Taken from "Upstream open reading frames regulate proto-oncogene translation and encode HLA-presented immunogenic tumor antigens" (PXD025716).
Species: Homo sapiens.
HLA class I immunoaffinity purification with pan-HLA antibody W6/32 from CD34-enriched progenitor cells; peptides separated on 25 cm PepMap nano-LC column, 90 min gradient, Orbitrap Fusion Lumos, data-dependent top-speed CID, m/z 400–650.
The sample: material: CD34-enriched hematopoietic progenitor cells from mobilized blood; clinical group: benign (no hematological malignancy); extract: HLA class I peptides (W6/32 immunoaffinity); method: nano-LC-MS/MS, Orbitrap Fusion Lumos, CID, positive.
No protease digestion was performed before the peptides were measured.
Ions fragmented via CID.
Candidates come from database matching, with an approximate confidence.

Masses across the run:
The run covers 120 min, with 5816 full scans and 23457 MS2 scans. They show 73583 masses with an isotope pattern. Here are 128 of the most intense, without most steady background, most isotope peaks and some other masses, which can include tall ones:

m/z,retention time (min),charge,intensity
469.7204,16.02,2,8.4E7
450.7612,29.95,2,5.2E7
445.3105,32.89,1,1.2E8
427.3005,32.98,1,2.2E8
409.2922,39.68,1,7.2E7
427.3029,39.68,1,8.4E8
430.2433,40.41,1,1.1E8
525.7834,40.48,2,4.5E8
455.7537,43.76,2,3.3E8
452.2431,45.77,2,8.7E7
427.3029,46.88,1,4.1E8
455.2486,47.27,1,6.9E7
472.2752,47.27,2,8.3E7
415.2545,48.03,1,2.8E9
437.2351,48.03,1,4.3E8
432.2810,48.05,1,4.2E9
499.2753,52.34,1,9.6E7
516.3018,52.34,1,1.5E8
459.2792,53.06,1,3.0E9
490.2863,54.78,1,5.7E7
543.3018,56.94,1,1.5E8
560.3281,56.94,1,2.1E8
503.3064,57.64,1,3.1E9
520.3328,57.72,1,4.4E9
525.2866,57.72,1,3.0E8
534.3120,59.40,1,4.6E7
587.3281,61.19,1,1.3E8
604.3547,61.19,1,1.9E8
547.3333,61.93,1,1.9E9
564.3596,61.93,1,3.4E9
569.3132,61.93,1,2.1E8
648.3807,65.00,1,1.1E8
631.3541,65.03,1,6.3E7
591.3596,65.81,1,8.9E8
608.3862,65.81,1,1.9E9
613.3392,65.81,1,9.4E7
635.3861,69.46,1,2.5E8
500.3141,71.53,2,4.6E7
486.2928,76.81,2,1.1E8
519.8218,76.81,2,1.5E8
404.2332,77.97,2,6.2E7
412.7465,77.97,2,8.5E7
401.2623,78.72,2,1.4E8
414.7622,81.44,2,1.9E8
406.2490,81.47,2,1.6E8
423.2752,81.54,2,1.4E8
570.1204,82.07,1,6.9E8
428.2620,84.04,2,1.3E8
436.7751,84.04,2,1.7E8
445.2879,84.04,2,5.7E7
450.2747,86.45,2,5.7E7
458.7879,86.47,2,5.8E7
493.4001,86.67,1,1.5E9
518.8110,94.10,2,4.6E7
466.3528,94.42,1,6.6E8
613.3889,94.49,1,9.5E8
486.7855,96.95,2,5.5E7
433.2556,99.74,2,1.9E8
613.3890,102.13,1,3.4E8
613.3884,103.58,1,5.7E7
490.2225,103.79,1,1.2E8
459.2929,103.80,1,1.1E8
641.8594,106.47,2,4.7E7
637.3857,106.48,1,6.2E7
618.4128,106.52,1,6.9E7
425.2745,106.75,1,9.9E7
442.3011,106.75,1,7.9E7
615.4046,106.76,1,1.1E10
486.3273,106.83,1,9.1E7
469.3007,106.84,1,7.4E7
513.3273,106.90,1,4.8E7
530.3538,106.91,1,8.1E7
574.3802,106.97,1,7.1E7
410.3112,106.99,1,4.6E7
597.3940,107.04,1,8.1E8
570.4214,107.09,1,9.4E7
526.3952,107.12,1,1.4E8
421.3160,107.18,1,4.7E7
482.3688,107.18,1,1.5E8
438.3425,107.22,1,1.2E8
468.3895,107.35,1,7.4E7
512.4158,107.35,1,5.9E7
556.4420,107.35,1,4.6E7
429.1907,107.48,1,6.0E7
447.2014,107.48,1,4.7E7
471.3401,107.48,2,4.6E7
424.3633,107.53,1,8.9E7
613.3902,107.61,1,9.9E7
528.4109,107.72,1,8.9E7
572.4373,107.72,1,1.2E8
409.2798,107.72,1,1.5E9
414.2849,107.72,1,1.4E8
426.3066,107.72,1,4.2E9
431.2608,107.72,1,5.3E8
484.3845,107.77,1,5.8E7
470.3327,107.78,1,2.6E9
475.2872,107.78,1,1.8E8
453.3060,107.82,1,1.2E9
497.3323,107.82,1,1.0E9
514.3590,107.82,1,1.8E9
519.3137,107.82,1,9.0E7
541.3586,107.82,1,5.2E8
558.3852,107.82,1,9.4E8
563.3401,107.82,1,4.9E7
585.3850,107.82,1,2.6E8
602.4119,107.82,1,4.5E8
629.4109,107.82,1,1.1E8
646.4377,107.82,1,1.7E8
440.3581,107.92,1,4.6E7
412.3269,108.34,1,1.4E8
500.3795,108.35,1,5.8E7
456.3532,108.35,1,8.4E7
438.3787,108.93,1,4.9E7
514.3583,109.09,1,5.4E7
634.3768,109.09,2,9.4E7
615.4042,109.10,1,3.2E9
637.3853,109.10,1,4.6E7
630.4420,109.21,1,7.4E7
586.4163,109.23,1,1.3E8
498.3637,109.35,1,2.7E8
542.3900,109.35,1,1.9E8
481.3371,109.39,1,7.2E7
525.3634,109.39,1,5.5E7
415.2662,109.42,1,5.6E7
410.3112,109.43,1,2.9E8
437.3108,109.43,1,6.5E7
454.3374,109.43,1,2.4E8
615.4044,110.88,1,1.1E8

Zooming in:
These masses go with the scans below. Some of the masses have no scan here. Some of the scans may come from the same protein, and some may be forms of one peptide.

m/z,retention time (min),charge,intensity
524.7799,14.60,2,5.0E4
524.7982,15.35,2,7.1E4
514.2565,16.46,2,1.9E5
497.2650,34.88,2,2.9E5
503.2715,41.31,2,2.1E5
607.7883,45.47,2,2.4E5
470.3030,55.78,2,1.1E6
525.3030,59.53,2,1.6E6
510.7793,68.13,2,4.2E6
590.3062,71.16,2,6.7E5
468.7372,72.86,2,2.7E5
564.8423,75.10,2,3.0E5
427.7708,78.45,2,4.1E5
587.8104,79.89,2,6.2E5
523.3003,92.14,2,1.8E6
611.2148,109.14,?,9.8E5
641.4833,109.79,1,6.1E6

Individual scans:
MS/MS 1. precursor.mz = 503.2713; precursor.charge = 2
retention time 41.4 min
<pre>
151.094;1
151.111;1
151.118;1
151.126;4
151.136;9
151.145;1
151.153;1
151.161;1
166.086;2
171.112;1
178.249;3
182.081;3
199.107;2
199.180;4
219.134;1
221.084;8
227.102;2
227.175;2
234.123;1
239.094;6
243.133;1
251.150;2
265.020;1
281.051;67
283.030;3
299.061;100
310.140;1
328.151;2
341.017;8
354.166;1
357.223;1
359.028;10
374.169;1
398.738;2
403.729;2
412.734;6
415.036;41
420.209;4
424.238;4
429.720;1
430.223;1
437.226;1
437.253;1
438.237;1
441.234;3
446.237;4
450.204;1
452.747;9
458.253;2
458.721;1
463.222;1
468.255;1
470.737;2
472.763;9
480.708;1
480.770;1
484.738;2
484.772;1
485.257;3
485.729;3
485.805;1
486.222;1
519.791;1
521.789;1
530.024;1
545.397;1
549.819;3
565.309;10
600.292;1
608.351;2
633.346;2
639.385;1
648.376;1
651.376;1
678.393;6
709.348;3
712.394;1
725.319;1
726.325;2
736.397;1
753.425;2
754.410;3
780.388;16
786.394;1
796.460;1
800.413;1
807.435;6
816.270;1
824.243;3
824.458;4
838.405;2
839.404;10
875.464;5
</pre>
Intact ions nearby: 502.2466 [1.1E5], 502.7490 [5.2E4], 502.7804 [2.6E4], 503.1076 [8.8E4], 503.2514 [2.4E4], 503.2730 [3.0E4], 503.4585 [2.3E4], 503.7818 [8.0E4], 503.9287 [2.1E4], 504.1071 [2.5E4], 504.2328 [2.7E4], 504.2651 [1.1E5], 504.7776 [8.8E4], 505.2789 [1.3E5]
First choice: TPELGRVAY
Estimated probability: 90%
Runners-up: none
Fragment ions: 565.309 y5, 452.747 y8^2, 412.734 b8^2, 807.435 y7, 678.393 y6, 824.458 b8, 441.234 b4, 182.081 y1, 753.425 b7, 328.151 b3, 199.107 b2, 403.729 b8-H2O^2, 736.397 b7-NH3, 310.140 b3-H2O, 171.112 a2

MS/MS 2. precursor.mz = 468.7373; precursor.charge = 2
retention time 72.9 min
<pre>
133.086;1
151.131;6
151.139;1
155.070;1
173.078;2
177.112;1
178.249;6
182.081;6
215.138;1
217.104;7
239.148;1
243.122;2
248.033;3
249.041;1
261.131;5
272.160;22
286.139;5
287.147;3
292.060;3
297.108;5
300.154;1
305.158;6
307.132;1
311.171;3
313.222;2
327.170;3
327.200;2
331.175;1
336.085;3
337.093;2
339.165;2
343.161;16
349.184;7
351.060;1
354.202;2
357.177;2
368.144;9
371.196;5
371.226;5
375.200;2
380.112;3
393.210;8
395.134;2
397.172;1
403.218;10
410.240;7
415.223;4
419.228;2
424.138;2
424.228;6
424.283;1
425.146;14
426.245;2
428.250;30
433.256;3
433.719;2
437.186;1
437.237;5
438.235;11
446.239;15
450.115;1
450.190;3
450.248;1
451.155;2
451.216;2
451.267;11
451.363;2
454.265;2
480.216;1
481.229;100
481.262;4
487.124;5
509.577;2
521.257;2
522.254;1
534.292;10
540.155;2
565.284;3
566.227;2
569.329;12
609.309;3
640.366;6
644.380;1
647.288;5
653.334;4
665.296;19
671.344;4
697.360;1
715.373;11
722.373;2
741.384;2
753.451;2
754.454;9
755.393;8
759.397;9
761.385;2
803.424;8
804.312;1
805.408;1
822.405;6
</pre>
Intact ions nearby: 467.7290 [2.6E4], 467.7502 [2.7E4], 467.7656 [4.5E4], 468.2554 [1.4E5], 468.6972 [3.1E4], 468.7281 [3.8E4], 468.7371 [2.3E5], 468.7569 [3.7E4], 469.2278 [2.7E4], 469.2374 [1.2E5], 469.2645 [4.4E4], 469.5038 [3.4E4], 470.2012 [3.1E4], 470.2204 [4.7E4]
First choice: DVAGIIADY
Estimated probability: 99%
Runners-up: none
Fragment ions: 481.229 y4, 343.161 b4, 569.329 b6, 438.235 b5-H2O, 368.144 y3, 755.393 b8, 803.424 y8-H2O, 182.081 y1, 640.366 b7, 297.108 y2, 286.139 b3, 722.373 y7, 300.154 int. IAD

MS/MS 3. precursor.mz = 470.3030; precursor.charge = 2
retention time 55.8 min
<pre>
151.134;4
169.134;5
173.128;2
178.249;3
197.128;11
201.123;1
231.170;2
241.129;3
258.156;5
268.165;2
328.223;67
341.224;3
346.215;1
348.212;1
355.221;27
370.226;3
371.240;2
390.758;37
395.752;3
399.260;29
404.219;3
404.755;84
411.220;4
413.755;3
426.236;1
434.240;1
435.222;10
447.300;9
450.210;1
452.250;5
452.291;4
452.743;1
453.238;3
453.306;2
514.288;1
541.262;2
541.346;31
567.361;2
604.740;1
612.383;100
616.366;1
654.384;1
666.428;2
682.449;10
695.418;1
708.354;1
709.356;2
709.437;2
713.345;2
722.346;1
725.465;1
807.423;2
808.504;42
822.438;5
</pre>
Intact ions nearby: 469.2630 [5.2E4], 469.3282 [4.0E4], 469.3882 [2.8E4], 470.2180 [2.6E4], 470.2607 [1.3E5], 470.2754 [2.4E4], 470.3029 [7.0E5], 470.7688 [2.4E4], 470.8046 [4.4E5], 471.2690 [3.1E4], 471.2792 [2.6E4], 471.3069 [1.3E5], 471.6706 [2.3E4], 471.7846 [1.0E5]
First choice: TRIGLAPVL
Estimated probability: 99%
Runners-up: none
Fragment ions: 612.383 b6, 404.755 b8^2, 328.223 y3, 808.504 b8, 541.346 b5, 399.260 y4, 355.221 b7^2, 197.128 int. PV, 682.449 y7, 258.156 b2, 169.134 int. PV-CO, 241.129 b2-NH3, 395.752 b8-H2O^2, 231.170 y2, 268.165 int. APV, 371.240 b3, 709.437 b7, 346.215 b7-H2O^2

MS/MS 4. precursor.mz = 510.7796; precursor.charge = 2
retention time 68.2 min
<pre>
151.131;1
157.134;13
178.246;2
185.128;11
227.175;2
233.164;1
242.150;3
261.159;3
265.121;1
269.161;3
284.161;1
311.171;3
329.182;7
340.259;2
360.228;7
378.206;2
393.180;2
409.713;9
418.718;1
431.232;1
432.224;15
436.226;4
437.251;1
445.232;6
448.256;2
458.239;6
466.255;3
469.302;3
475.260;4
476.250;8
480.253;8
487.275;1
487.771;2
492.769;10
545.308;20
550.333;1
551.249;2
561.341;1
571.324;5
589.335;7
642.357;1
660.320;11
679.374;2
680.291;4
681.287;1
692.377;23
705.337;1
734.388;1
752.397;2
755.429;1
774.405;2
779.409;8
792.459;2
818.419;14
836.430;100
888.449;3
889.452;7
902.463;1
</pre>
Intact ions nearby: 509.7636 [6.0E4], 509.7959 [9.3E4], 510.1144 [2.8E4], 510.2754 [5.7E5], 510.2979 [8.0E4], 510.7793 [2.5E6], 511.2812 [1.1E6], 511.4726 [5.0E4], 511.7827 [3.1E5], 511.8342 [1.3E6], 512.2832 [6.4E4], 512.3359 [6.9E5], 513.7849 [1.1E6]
First choice: ALGSFIYHL
Estimated probability: 99%
Runners-up: none
Fragment ions: 836.430 y7, 692.377 y5, 545.308 y4, 432.224 y3, 818.419 y7-H2O, 157.134 a2, 185.128 b2, 409.713 y7-H2O^2, 779.409 y6, 476.250 b5, 889.452 b8, 589.335 b6, 329.182 b4, 445.232 b8^2, 458.239 b5-H2O, 571.324 b6-H2O, 475.260 y8^2, 436.226 b8-H2O^2, 269.161 y2, 261.159 int. FI, 466.255 y8-H2O^2, 311.171 b4-H2O, 242.150 b3, 448.256 a5, 752.397 b7, 734.388 b7-H2O, 561.341 a6, 233.164 int. FI-CO, 418.718 y7^2
Another precursor seems to contribute: ILLEGTM(ox)NL (2+), giving 227.175 b2, 340.259 b3, 393.180 y3, 469.302 b4, 551.249 y5, 680.291 y6, 774.405 b7, 888.449 b8

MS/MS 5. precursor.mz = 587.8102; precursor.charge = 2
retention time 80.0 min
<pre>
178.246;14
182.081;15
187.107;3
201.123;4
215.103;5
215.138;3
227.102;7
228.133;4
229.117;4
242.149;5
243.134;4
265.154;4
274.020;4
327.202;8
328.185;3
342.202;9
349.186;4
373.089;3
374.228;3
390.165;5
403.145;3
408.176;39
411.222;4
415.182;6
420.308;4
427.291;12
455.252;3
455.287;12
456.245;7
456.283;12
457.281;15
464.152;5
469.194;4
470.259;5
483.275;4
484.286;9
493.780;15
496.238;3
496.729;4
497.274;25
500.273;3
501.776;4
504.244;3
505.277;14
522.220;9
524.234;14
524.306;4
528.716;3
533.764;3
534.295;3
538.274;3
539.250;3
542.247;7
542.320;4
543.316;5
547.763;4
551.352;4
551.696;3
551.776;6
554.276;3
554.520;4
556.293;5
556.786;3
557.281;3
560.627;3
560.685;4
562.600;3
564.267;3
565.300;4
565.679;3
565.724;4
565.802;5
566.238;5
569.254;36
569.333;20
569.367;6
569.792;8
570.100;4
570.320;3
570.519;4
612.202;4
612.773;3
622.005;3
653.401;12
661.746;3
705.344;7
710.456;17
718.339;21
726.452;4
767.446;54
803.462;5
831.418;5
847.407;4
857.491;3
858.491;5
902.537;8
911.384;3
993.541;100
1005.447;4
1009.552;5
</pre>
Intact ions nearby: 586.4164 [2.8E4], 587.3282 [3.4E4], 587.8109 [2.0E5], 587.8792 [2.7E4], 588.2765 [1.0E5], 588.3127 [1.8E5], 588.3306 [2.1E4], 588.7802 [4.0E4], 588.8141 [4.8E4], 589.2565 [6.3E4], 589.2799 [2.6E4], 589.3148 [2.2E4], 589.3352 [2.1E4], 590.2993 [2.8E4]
First choice: VPFLPVNPEY
Estimated probability: 99%
Runners-up: none
Fragment ions: 993.541 b9, 767.446 b7, 408.176 y3, 718.339 y6, 457.281 b4, 182.081 y1, 653.401 b6, 522.220 y4, 390.165 y3-H2O, 831.418 y7

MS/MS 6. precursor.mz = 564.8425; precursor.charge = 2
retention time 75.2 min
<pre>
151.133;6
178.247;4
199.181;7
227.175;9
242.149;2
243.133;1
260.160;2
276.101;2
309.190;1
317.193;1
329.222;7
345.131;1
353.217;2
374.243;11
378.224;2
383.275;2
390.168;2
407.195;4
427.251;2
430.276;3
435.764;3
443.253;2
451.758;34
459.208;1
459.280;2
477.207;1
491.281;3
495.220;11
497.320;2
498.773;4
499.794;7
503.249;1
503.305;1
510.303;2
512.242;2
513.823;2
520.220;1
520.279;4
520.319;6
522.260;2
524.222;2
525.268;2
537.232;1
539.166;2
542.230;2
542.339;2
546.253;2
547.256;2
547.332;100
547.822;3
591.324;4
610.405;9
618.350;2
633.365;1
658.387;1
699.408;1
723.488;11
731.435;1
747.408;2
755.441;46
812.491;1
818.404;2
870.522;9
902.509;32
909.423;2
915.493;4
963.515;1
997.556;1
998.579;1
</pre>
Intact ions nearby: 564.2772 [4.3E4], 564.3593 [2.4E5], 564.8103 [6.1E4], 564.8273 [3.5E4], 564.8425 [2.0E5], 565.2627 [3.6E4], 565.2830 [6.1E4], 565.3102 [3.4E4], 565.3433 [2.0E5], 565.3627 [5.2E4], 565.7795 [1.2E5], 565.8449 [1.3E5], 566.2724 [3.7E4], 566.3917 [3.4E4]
First choice: ILFPDIIARA
Estimated probability: 99%
Runners-up: none
Fragment ions: 755.441 y7, 451.758 y8^2, 902.509 y8, 374.243 b3, 227.175 b2, 199.181 a2, 520.319 b9^2, 430.276 y4, 378.224 y7^2, 317.193 y3, 658.387 y6, 699.408 b6, 812.491 b7
Another precursor seems to contribute: RLLNILM(ox)QL (2+), giving 260.160 y2, 383.275 b3, 407.195 y3, 497.320 b4, 520.279 y4, 610.405 b5, 633.365 y5, 723.488 b6, 747.408 y6, 870.522 b7, 998.579 b8

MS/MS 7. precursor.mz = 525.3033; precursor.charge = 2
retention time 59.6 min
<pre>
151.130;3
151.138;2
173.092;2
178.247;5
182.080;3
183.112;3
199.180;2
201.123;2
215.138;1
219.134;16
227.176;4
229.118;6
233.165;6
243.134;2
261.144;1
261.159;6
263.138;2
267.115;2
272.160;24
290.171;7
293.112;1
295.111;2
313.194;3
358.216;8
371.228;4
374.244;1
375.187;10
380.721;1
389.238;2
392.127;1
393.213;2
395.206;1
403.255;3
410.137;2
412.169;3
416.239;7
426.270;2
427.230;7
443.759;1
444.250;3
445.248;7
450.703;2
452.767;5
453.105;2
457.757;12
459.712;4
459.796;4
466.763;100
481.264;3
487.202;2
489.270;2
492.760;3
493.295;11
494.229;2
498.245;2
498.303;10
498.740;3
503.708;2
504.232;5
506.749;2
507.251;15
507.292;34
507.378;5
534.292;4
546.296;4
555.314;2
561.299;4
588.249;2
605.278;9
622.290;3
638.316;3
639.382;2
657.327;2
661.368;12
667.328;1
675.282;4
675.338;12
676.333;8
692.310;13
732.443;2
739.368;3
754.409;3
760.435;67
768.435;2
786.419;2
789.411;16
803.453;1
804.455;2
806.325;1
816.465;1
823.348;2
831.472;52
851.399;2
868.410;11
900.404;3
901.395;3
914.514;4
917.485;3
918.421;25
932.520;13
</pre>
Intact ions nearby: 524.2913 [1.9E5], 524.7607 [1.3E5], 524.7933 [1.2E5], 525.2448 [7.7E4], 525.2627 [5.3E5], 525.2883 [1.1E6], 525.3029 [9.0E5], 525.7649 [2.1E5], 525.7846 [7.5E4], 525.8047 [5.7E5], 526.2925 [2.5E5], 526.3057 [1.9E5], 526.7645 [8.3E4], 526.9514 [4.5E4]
First choice: RLLDYVATV
Estimated probability: 99%
Runners-up: none
Fragment ions: 466.763 b8^2, 760.435 b6, 831.472 b7, 272.160 y3-H2O, 219.134 y2, 932.520 b8, 457.757 b8-H2O^2, 661.368 b5, 498.303 b4, 290.171 y3, 416.239 b7^2, 229.118 int. LD, 534.292 y5-H2O, 227.176 int. LL, 371.228 y4-H2O, 914.514 b8-H2O, 199.180 int. LL-CO, 732.443 a6, 389.238 y4, 201.123 y2-H2O, 173.092 int. AT, 263.138 int. YV, 380.721 b6^2, 667.328 y6

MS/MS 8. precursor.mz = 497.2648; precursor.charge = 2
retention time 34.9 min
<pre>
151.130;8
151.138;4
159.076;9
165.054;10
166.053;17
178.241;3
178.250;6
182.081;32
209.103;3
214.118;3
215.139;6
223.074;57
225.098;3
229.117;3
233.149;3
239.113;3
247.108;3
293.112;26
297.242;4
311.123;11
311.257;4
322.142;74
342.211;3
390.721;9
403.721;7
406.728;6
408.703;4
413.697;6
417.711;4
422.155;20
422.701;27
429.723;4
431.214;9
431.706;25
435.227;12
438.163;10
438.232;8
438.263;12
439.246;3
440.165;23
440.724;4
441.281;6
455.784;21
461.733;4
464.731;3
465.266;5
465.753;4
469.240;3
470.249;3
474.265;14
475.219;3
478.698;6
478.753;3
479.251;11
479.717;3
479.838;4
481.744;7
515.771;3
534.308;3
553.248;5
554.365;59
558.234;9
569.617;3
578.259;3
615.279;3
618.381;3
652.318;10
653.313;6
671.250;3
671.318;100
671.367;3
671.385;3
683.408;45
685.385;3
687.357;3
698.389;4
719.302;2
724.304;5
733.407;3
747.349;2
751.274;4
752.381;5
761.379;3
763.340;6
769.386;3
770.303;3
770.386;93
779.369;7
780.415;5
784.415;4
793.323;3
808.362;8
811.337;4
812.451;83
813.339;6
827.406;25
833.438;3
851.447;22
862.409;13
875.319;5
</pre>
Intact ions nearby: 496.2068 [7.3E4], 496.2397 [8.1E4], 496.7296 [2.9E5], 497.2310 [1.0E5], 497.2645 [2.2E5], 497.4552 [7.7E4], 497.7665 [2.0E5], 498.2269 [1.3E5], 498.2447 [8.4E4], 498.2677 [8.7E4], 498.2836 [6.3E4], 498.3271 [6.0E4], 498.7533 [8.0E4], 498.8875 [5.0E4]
First choice: AAAKVLEEY
Estimated probability: 99%
Runners-up: none
Fragment ions: 812.451 b8, 554.365 b6, 683.408 b7, 182.081 y1, 293.112 y2-H2O, 440.165 y3, 851.447 y7, 422.155 y3-H2O, 311.123 y2, 652.318 y5, 406.728 b8^2, 441.281 b5, 780.415 y6, 553.248 y4, 417.711 y7-NH3^2, 833.438 y7-H2O, 342.211 b4, 214.118 b3

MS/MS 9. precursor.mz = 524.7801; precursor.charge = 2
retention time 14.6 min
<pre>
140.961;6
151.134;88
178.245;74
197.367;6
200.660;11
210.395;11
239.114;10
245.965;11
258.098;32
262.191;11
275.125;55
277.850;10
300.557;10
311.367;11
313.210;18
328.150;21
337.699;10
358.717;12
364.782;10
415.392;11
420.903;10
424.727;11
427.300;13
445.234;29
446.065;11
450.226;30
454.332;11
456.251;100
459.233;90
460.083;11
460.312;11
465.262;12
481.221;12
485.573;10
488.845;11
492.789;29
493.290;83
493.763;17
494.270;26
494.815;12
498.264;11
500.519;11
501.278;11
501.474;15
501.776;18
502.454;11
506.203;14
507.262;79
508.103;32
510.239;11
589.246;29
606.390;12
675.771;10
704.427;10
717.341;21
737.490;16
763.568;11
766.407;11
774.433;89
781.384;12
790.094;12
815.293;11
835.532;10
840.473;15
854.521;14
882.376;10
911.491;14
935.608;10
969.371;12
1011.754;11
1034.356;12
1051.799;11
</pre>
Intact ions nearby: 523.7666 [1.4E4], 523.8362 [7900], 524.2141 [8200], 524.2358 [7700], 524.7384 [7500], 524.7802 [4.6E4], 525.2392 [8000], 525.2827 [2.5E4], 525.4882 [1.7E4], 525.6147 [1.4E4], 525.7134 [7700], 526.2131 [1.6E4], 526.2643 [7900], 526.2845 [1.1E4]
First choice: HHAQDKSLL
Estimated probability: 99%
Runners-up: none
Fragment ions: 456.251 y8^2, 459.233 b8^2, 774.433 y7, 275.125 b2, 450.226 b8-H2O^2, 589.246 b5, 328.150 b3-H2O, 717.341 b6, 911.491 y8, 460.312 y4

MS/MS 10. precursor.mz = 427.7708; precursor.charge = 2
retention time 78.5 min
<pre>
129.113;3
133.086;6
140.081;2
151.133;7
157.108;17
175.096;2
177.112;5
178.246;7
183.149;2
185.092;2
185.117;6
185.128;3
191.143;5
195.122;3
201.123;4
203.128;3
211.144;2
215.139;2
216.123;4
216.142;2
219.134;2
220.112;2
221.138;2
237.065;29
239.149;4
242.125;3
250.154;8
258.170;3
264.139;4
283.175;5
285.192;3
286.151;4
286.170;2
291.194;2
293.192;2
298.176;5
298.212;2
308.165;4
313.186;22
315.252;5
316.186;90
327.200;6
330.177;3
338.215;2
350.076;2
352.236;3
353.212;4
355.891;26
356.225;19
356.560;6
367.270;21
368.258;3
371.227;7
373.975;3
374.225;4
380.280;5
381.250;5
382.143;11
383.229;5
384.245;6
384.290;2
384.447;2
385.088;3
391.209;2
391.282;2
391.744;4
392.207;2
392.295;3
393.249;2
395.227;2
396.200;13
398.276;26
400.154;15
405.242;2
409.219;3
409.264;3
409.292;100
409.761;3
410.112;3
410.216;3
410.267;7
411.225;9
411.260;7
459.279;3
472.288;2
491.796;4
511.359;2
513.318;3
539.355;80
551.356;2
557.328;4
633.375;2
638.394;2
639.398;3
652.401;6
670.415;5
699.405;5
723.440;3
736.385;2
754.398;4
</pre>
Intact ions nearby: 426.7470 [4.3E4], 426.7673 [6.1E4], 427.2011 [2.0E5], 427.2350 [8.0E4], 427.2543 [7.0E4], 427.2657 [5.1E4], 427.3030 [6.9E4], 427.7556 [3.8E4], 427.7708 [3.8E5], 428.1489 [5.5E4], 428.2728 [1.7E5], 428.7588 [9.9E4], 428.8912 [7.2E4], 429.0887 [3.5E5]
First choice: ALLGAIPSI
Estimated probability: 50%
Runners-up: ALIGAIPSI (confidence 50%)
The sequence fits with Ile and with Leu.
Fragment ions, assuming the first: 316.186 y3, 539.355 b6, 411.260 y4-H2O, 652.401 y7-H2O, 670.415 y7, 298.176 y3-H2O, 557.328 y6, 201.123 y2-H2O, 723.440 b8, 185.128 b2, 219.134 y2, 511.359 a6, 298.212 b3

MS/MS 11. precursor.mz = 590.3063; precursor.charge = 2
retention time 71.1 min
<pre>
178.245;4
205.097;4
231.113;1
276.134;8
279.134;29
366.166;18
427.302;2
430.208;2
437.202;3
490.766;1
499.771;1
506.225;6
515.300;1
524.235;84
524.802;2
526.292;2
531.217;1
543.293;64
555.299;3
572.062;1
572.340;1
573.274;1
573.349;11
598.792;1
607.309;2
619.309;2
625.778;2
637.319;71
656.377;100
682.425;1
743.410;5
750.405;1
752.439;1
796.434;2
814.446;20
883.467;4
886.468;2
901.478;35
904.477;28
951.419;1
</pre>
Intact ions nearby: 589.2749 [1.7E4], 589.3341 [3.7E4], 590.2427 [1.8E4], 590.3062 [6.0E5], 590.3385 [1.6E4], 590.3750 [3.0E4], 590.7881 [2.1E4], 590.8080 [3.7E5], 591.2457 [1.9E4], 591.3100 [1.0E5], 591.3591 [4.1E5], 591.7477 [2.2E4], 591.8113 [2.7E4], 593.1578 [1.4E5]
First choice: FGAPGIISASPY
Estimated probability: 99%
Runners-up: none
Fragment ions: 656.377 b7, 524.235 y5, 637.319 y6, 543.293 b6, 901.478 b10, 279.134 y2, 904.477 y9, 814.446 b9, 366.166 y3, 276.134 b3, 506.225 y5-H2O, 743.410 b8, 883.467 b10-H2O, 205.097 b2, 437.202 y4, 796.434 b9-H2O, 886.468 y9-H2O, 619.309 y6-H2O, 430.208 b5, 515.300 a6, 750.405 y7

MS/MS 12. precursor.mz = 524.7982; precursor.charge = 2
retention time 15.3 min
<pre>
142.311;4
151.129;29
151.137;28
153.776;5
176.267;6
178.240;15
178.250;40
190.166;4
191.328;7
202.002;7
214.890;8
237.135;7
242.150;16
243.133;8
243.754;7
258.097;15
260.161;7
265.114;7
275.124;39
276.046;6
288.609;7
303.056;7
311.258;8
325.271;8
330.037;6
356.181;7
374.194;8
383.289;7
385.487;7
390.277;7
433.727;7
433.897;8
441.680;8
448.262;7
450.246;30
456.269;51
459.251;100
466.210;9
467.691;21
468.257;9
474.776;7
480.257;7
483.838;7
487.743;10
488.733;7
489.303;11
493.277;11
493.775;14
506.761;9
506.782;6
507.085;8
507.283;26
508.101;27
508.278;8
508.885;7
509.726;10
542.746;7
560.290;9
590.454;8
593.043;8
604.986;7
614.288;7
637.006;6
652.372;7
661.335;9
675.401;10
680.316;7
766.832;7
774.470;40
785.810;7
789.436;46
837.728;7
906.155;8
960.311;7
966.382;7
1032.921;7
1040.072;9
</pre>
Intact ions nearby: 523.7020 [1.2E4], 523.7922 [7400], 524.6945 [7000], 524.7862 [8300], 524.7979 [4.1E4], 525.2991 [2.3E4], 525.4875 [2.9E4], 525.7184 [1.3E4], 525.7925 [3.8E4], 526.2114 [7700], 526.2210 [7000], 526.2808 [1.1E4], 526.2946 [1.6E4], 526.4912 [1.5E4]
First choice: HHVSVTKQL
Estimated probability: 99%
Runners-up: none
Fragment ions: 459.251 b8^2, 456.269 y8^2, 789.436 b7, 774.470 y7, 275.124 b2, 450.246 b8-H2O^2, 242.150 y2-H2O, 489.303 y4, 675.401 y6, 661.335 b6, 560.290 b5, 243.133 y2-NH3, 374.194 b3, 260.161 y2, 356.181 b3-H2O

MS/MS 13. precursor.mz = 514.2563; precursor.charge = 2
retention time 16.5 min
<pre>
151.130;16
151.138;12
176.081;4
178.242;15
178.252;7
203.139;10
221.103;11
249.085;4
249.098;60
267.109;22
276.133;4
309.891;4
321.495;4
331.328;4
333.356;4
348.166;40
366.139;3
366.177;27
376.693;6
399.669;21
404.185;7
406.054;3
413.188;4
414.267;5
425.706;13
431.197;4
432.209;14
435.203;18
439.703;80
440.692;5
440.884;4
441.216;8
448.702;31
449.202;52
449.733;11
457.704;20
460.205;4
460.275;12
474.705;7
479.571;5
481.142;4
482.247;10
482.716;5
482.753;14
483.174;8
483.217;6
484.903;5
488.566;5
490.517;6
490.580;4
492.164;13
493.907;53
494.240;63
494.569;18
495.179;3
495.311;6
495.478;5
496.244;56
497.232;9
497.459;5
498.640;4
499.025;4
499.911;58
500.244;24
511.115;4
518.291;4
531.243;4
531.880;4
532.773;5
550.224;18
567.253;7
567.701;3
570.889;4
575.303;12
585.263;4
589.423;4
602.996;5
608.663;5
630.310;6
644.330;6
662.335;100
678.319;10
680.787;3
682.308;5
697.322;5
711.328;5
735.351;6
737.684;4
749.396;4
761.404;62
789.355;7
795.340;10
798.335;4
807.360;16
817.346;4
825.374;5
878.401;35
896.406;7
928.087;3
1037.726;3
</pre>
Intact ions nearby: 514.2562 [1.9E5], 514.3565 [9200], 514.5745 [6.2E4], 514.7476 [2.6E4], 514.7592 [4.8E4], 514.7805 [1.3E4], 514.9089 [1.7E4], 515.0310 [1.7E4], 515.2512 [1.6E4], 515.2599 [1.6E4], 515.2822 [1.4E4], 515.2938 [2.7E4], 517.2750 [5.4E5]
First choice: EHVSDKEAL
Estimated probability: 99%
Runners-up: none
Fragment ions: 662.335 y6, 439.703 b8-H2O^2, 761.404 y7, 249.098 b2-H2O, 348.166 b3-H2O, 878.401 b8-H2O, 448.702 b8^2, 366.177 b3, 267.109 b2, 435.203 b4-H2O, 550.224 b5-H2O, 807.360 b7-H2O, 575.303 y5, 460.275 y4, 449.733 y8^2, 203.139 y2, 678.319 b6-H2O, 441.216 y8-NH3^2, 896.406 b8, 404.185 b7-H2O^2, 644.330 y6-H2O, 825.374 b7, 413.188 b7^2, 460.205 int. SDKE

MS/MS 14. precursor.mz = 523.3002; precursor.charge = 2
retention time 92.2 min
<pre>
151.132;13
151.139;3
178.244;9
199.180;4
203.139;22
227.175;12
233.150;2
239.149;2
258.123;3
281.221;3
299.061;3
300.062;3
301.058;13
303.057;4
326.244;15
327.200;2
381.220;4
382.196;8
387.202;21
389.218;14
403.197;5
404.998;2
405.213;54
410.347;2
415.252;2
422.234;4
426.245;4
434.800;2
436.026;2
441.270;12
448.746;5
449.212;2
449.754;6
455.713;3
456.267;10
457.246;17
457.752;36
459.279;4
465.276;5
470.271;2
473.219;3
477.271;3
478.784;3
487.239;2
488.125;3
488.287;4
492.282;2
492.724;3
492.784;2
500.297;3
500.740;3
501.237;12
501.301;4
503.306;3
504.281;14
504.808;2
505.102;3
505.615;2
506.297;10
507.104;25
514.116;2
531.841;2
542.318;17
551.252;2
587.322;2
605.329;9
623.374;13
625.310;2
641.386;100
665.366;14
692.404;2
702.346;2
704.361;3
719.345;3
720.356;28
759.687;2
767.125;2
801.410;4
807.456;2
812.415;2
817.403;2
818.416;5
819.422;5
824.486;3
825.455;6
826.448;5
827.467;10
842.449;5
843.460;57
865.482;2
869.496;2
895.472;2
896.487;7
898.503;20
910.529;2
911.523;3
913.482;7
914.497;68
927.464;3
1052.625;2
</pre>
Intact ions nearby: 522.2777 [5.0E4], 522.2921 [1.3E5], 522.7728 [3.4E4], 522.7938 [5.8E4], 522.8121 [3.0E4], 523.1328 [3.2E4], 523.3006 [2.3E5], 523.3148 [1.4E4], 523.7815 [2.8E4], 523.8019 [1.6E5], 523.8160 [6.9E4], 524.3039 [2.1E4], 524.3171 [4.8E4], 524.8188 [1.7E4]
First choice: LLVDQPFTL
Estimated probability: 99%
Runners-up: none
Fragment ions: 914.497 b8, 720.356 y6, 326.244 b3, 227.175 b2, 441.270 b4, 605.329 y5, 896.487 b8-H2O, 819.422 y7, 801.410 y7-H2O, 199.180 a2, 477.271 y4, 702.346 y6-H2O, 587.322 y5-H2O, 233.150 y2

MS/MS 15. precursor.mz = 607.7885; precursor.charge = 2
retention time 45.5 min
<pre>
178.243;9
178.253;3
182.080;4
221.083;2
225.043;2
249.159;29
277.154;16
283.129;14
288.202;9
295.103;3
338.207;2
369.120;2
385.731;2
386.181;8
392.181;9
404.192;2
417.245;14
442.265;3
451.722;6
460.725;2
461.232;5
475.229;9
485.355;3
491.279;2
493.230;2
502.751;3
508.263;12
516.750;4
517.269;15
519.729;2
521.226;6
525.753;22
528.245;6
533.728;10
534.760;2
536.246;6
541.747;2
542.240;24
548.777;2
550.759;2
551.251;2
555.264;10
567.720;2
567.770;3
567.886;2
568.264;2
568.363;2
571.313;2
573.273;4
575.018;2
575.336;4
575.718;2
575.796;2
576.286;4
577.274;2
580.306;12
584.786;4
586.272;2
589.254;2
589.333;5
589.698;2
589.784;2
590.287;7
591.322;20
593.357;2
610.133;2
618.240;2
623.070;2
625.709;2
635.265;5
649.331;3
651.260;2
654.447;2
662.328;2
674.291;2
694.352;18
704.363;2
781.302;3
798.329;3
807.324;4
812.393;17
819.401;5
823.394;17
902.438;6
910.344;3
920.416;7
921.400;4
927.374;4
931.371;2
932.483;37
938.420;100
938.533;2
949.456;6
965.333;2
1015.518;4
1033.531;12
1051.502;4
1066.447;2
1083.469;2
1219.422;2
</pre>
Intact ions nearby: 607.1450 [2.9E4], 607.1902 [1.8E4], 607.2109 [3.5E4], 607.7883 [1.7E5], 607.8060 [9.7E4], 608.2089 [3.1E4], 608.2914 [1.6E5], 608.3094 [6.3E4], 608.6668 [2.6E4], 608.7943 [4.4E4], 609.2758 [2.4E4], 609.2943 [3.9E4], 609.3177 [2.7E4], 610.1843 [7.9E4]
First choice: YLDENYERI
Estimated probability: 99%
Runners-up: none
Fragment ions: 938.420 y7, 249.159 a2, 542.240 b8^2, 694.352 y5, 823.394 y6, 277.154 b2, 417.245 y3, 580.306 y4, 533.728 b8-NH3^2, 288.202 y2, 392.181 b3, 920.416 y7-H2O, 521.226 b4, 635.265 b5, 927.374 b7, 921.400 y7-NH3, 1051.502 y8, 910.344 b7-NH3, 798.329 b6, 781.302 b6-NH3, 618.240 b5-NH3, 493.230 a4, 1066.447 b8-NH3, 1083.469 b8

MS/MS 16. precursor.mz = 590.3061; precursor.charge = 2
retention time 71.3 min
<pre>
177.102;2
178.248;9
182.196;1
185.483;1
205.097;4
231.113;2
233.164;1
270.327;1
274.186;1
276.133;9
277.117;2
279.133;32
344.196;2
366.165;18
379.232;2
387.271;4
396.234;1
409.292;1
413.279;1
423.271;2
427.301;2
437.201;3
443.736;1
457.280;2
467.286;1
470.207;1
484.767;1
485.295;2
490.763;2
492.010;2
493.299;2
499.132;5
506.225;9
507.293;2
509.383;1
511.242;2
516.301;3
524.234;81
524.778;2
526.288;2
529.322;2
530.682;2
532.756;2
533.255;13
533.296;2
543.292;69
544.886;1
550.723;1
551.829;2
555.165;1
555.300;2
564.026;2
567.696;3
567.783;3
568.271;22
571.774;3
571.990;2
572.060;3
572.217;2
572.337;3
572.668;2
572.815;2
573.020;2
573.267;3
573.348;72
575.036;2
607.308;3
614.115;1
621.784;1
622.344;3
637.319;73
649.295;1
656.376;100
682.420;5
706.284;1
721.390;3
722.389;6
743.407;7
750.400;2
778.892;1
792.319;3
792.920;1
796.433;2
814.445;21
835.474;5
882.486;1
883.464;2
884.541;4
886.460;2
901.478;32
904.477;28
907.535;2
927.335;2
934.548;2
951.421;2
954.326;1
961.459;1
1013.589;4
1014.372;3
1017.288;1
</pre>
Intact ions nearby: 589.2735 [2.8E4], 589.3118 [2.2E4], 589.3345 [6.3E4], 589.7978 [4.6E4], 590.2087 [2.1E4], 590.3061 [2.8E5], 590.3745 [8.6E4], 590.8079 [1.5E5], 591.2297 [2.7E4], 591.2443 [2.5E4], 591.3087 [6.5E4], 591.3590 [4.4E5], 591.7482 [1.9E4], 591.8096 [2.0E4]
The same precursor as scan 11 and at about the same time. Shared peaks include scan 11's b10, y2, y3, y4, y5, y6, y7 and y9.
First choice: FGAPGIISASPY
Estimated probability: 99%
Runners-up: none
Fragment ions: 656.376 b7, 524.234 y5, 637.319 y6, 543.292 b6, 901.478 b10, 279.133 y2, 904.477 y9, 814.445 b9, 366.165 y3, 276.133 b3, 506.225 y5-H2O, 743.407 b8, 205.097 b2, 437.201 y4, 886.460 y9-H2O, 883.464 b10-H2O, 750.400 y7, 796.433 b9-H2O, 177.102 a2

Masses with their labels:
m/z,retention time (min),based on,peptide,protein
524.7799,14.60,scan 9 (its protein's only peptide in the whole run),HHAQDKSLL,BCORL1 (rests on one peptide)
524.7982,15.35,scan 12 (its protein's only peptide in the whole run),HHVSVTKQL,SUN1 (rests on one peptide)
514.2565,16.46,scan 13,EHVSDKEAL,ITM2C
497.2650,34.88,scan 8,AAAKVLEEY,SPTLC2
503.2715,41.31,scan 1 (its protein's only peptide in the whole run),TPELGRVAY,RBM15B (rests on one peptide)
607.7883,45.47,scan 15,YLDENYERI,ITM2C
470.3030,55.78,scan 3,TRIGLAPVL,CRLS1
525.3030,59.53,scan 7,RLLDYVATV,BIRC6
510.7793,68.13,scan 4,ALGSFIYHL,ITM2C
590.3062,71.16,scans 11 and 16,FGAPGIISASPY,PTBP1
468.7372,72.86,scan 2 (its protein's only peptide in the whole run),DVAGIIADY,RIMKLB (rests on one peptide)
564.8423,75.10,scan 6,ILFPDIIARA,MAGEF1
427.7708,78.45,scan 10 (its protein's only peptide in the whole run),ALLGAIPSI (I or L uncertain),SCN9A (or a close relative) (rests on one peptide)
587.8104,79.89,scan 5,VPFLPVNPEY,GIT2 (or a close relative)
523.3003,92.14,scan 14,LLVDQPFTL,BIRC6
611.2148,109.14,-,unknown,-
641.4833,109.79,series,"likely a PEG-type polymer or detergent, in a series with steps of C2H4O",-

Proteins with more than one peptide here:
- Scans 4, 13 and 15: 3 peptides of Integral membrane protein 2C (ITM2C, Q9NQX7). These scans cover residues 121-129 and 206-221 of its 267 residues.
- Scans 7 and 14: 2 peptides of Dual E2 ubiquitin-conjugating enzyme/E3 ubiquitin-protein ligase BIRC6 (BIRC6, Q9NR09). These scans cover residues 1011-1019 and 2177-2185 of its 4857 residues.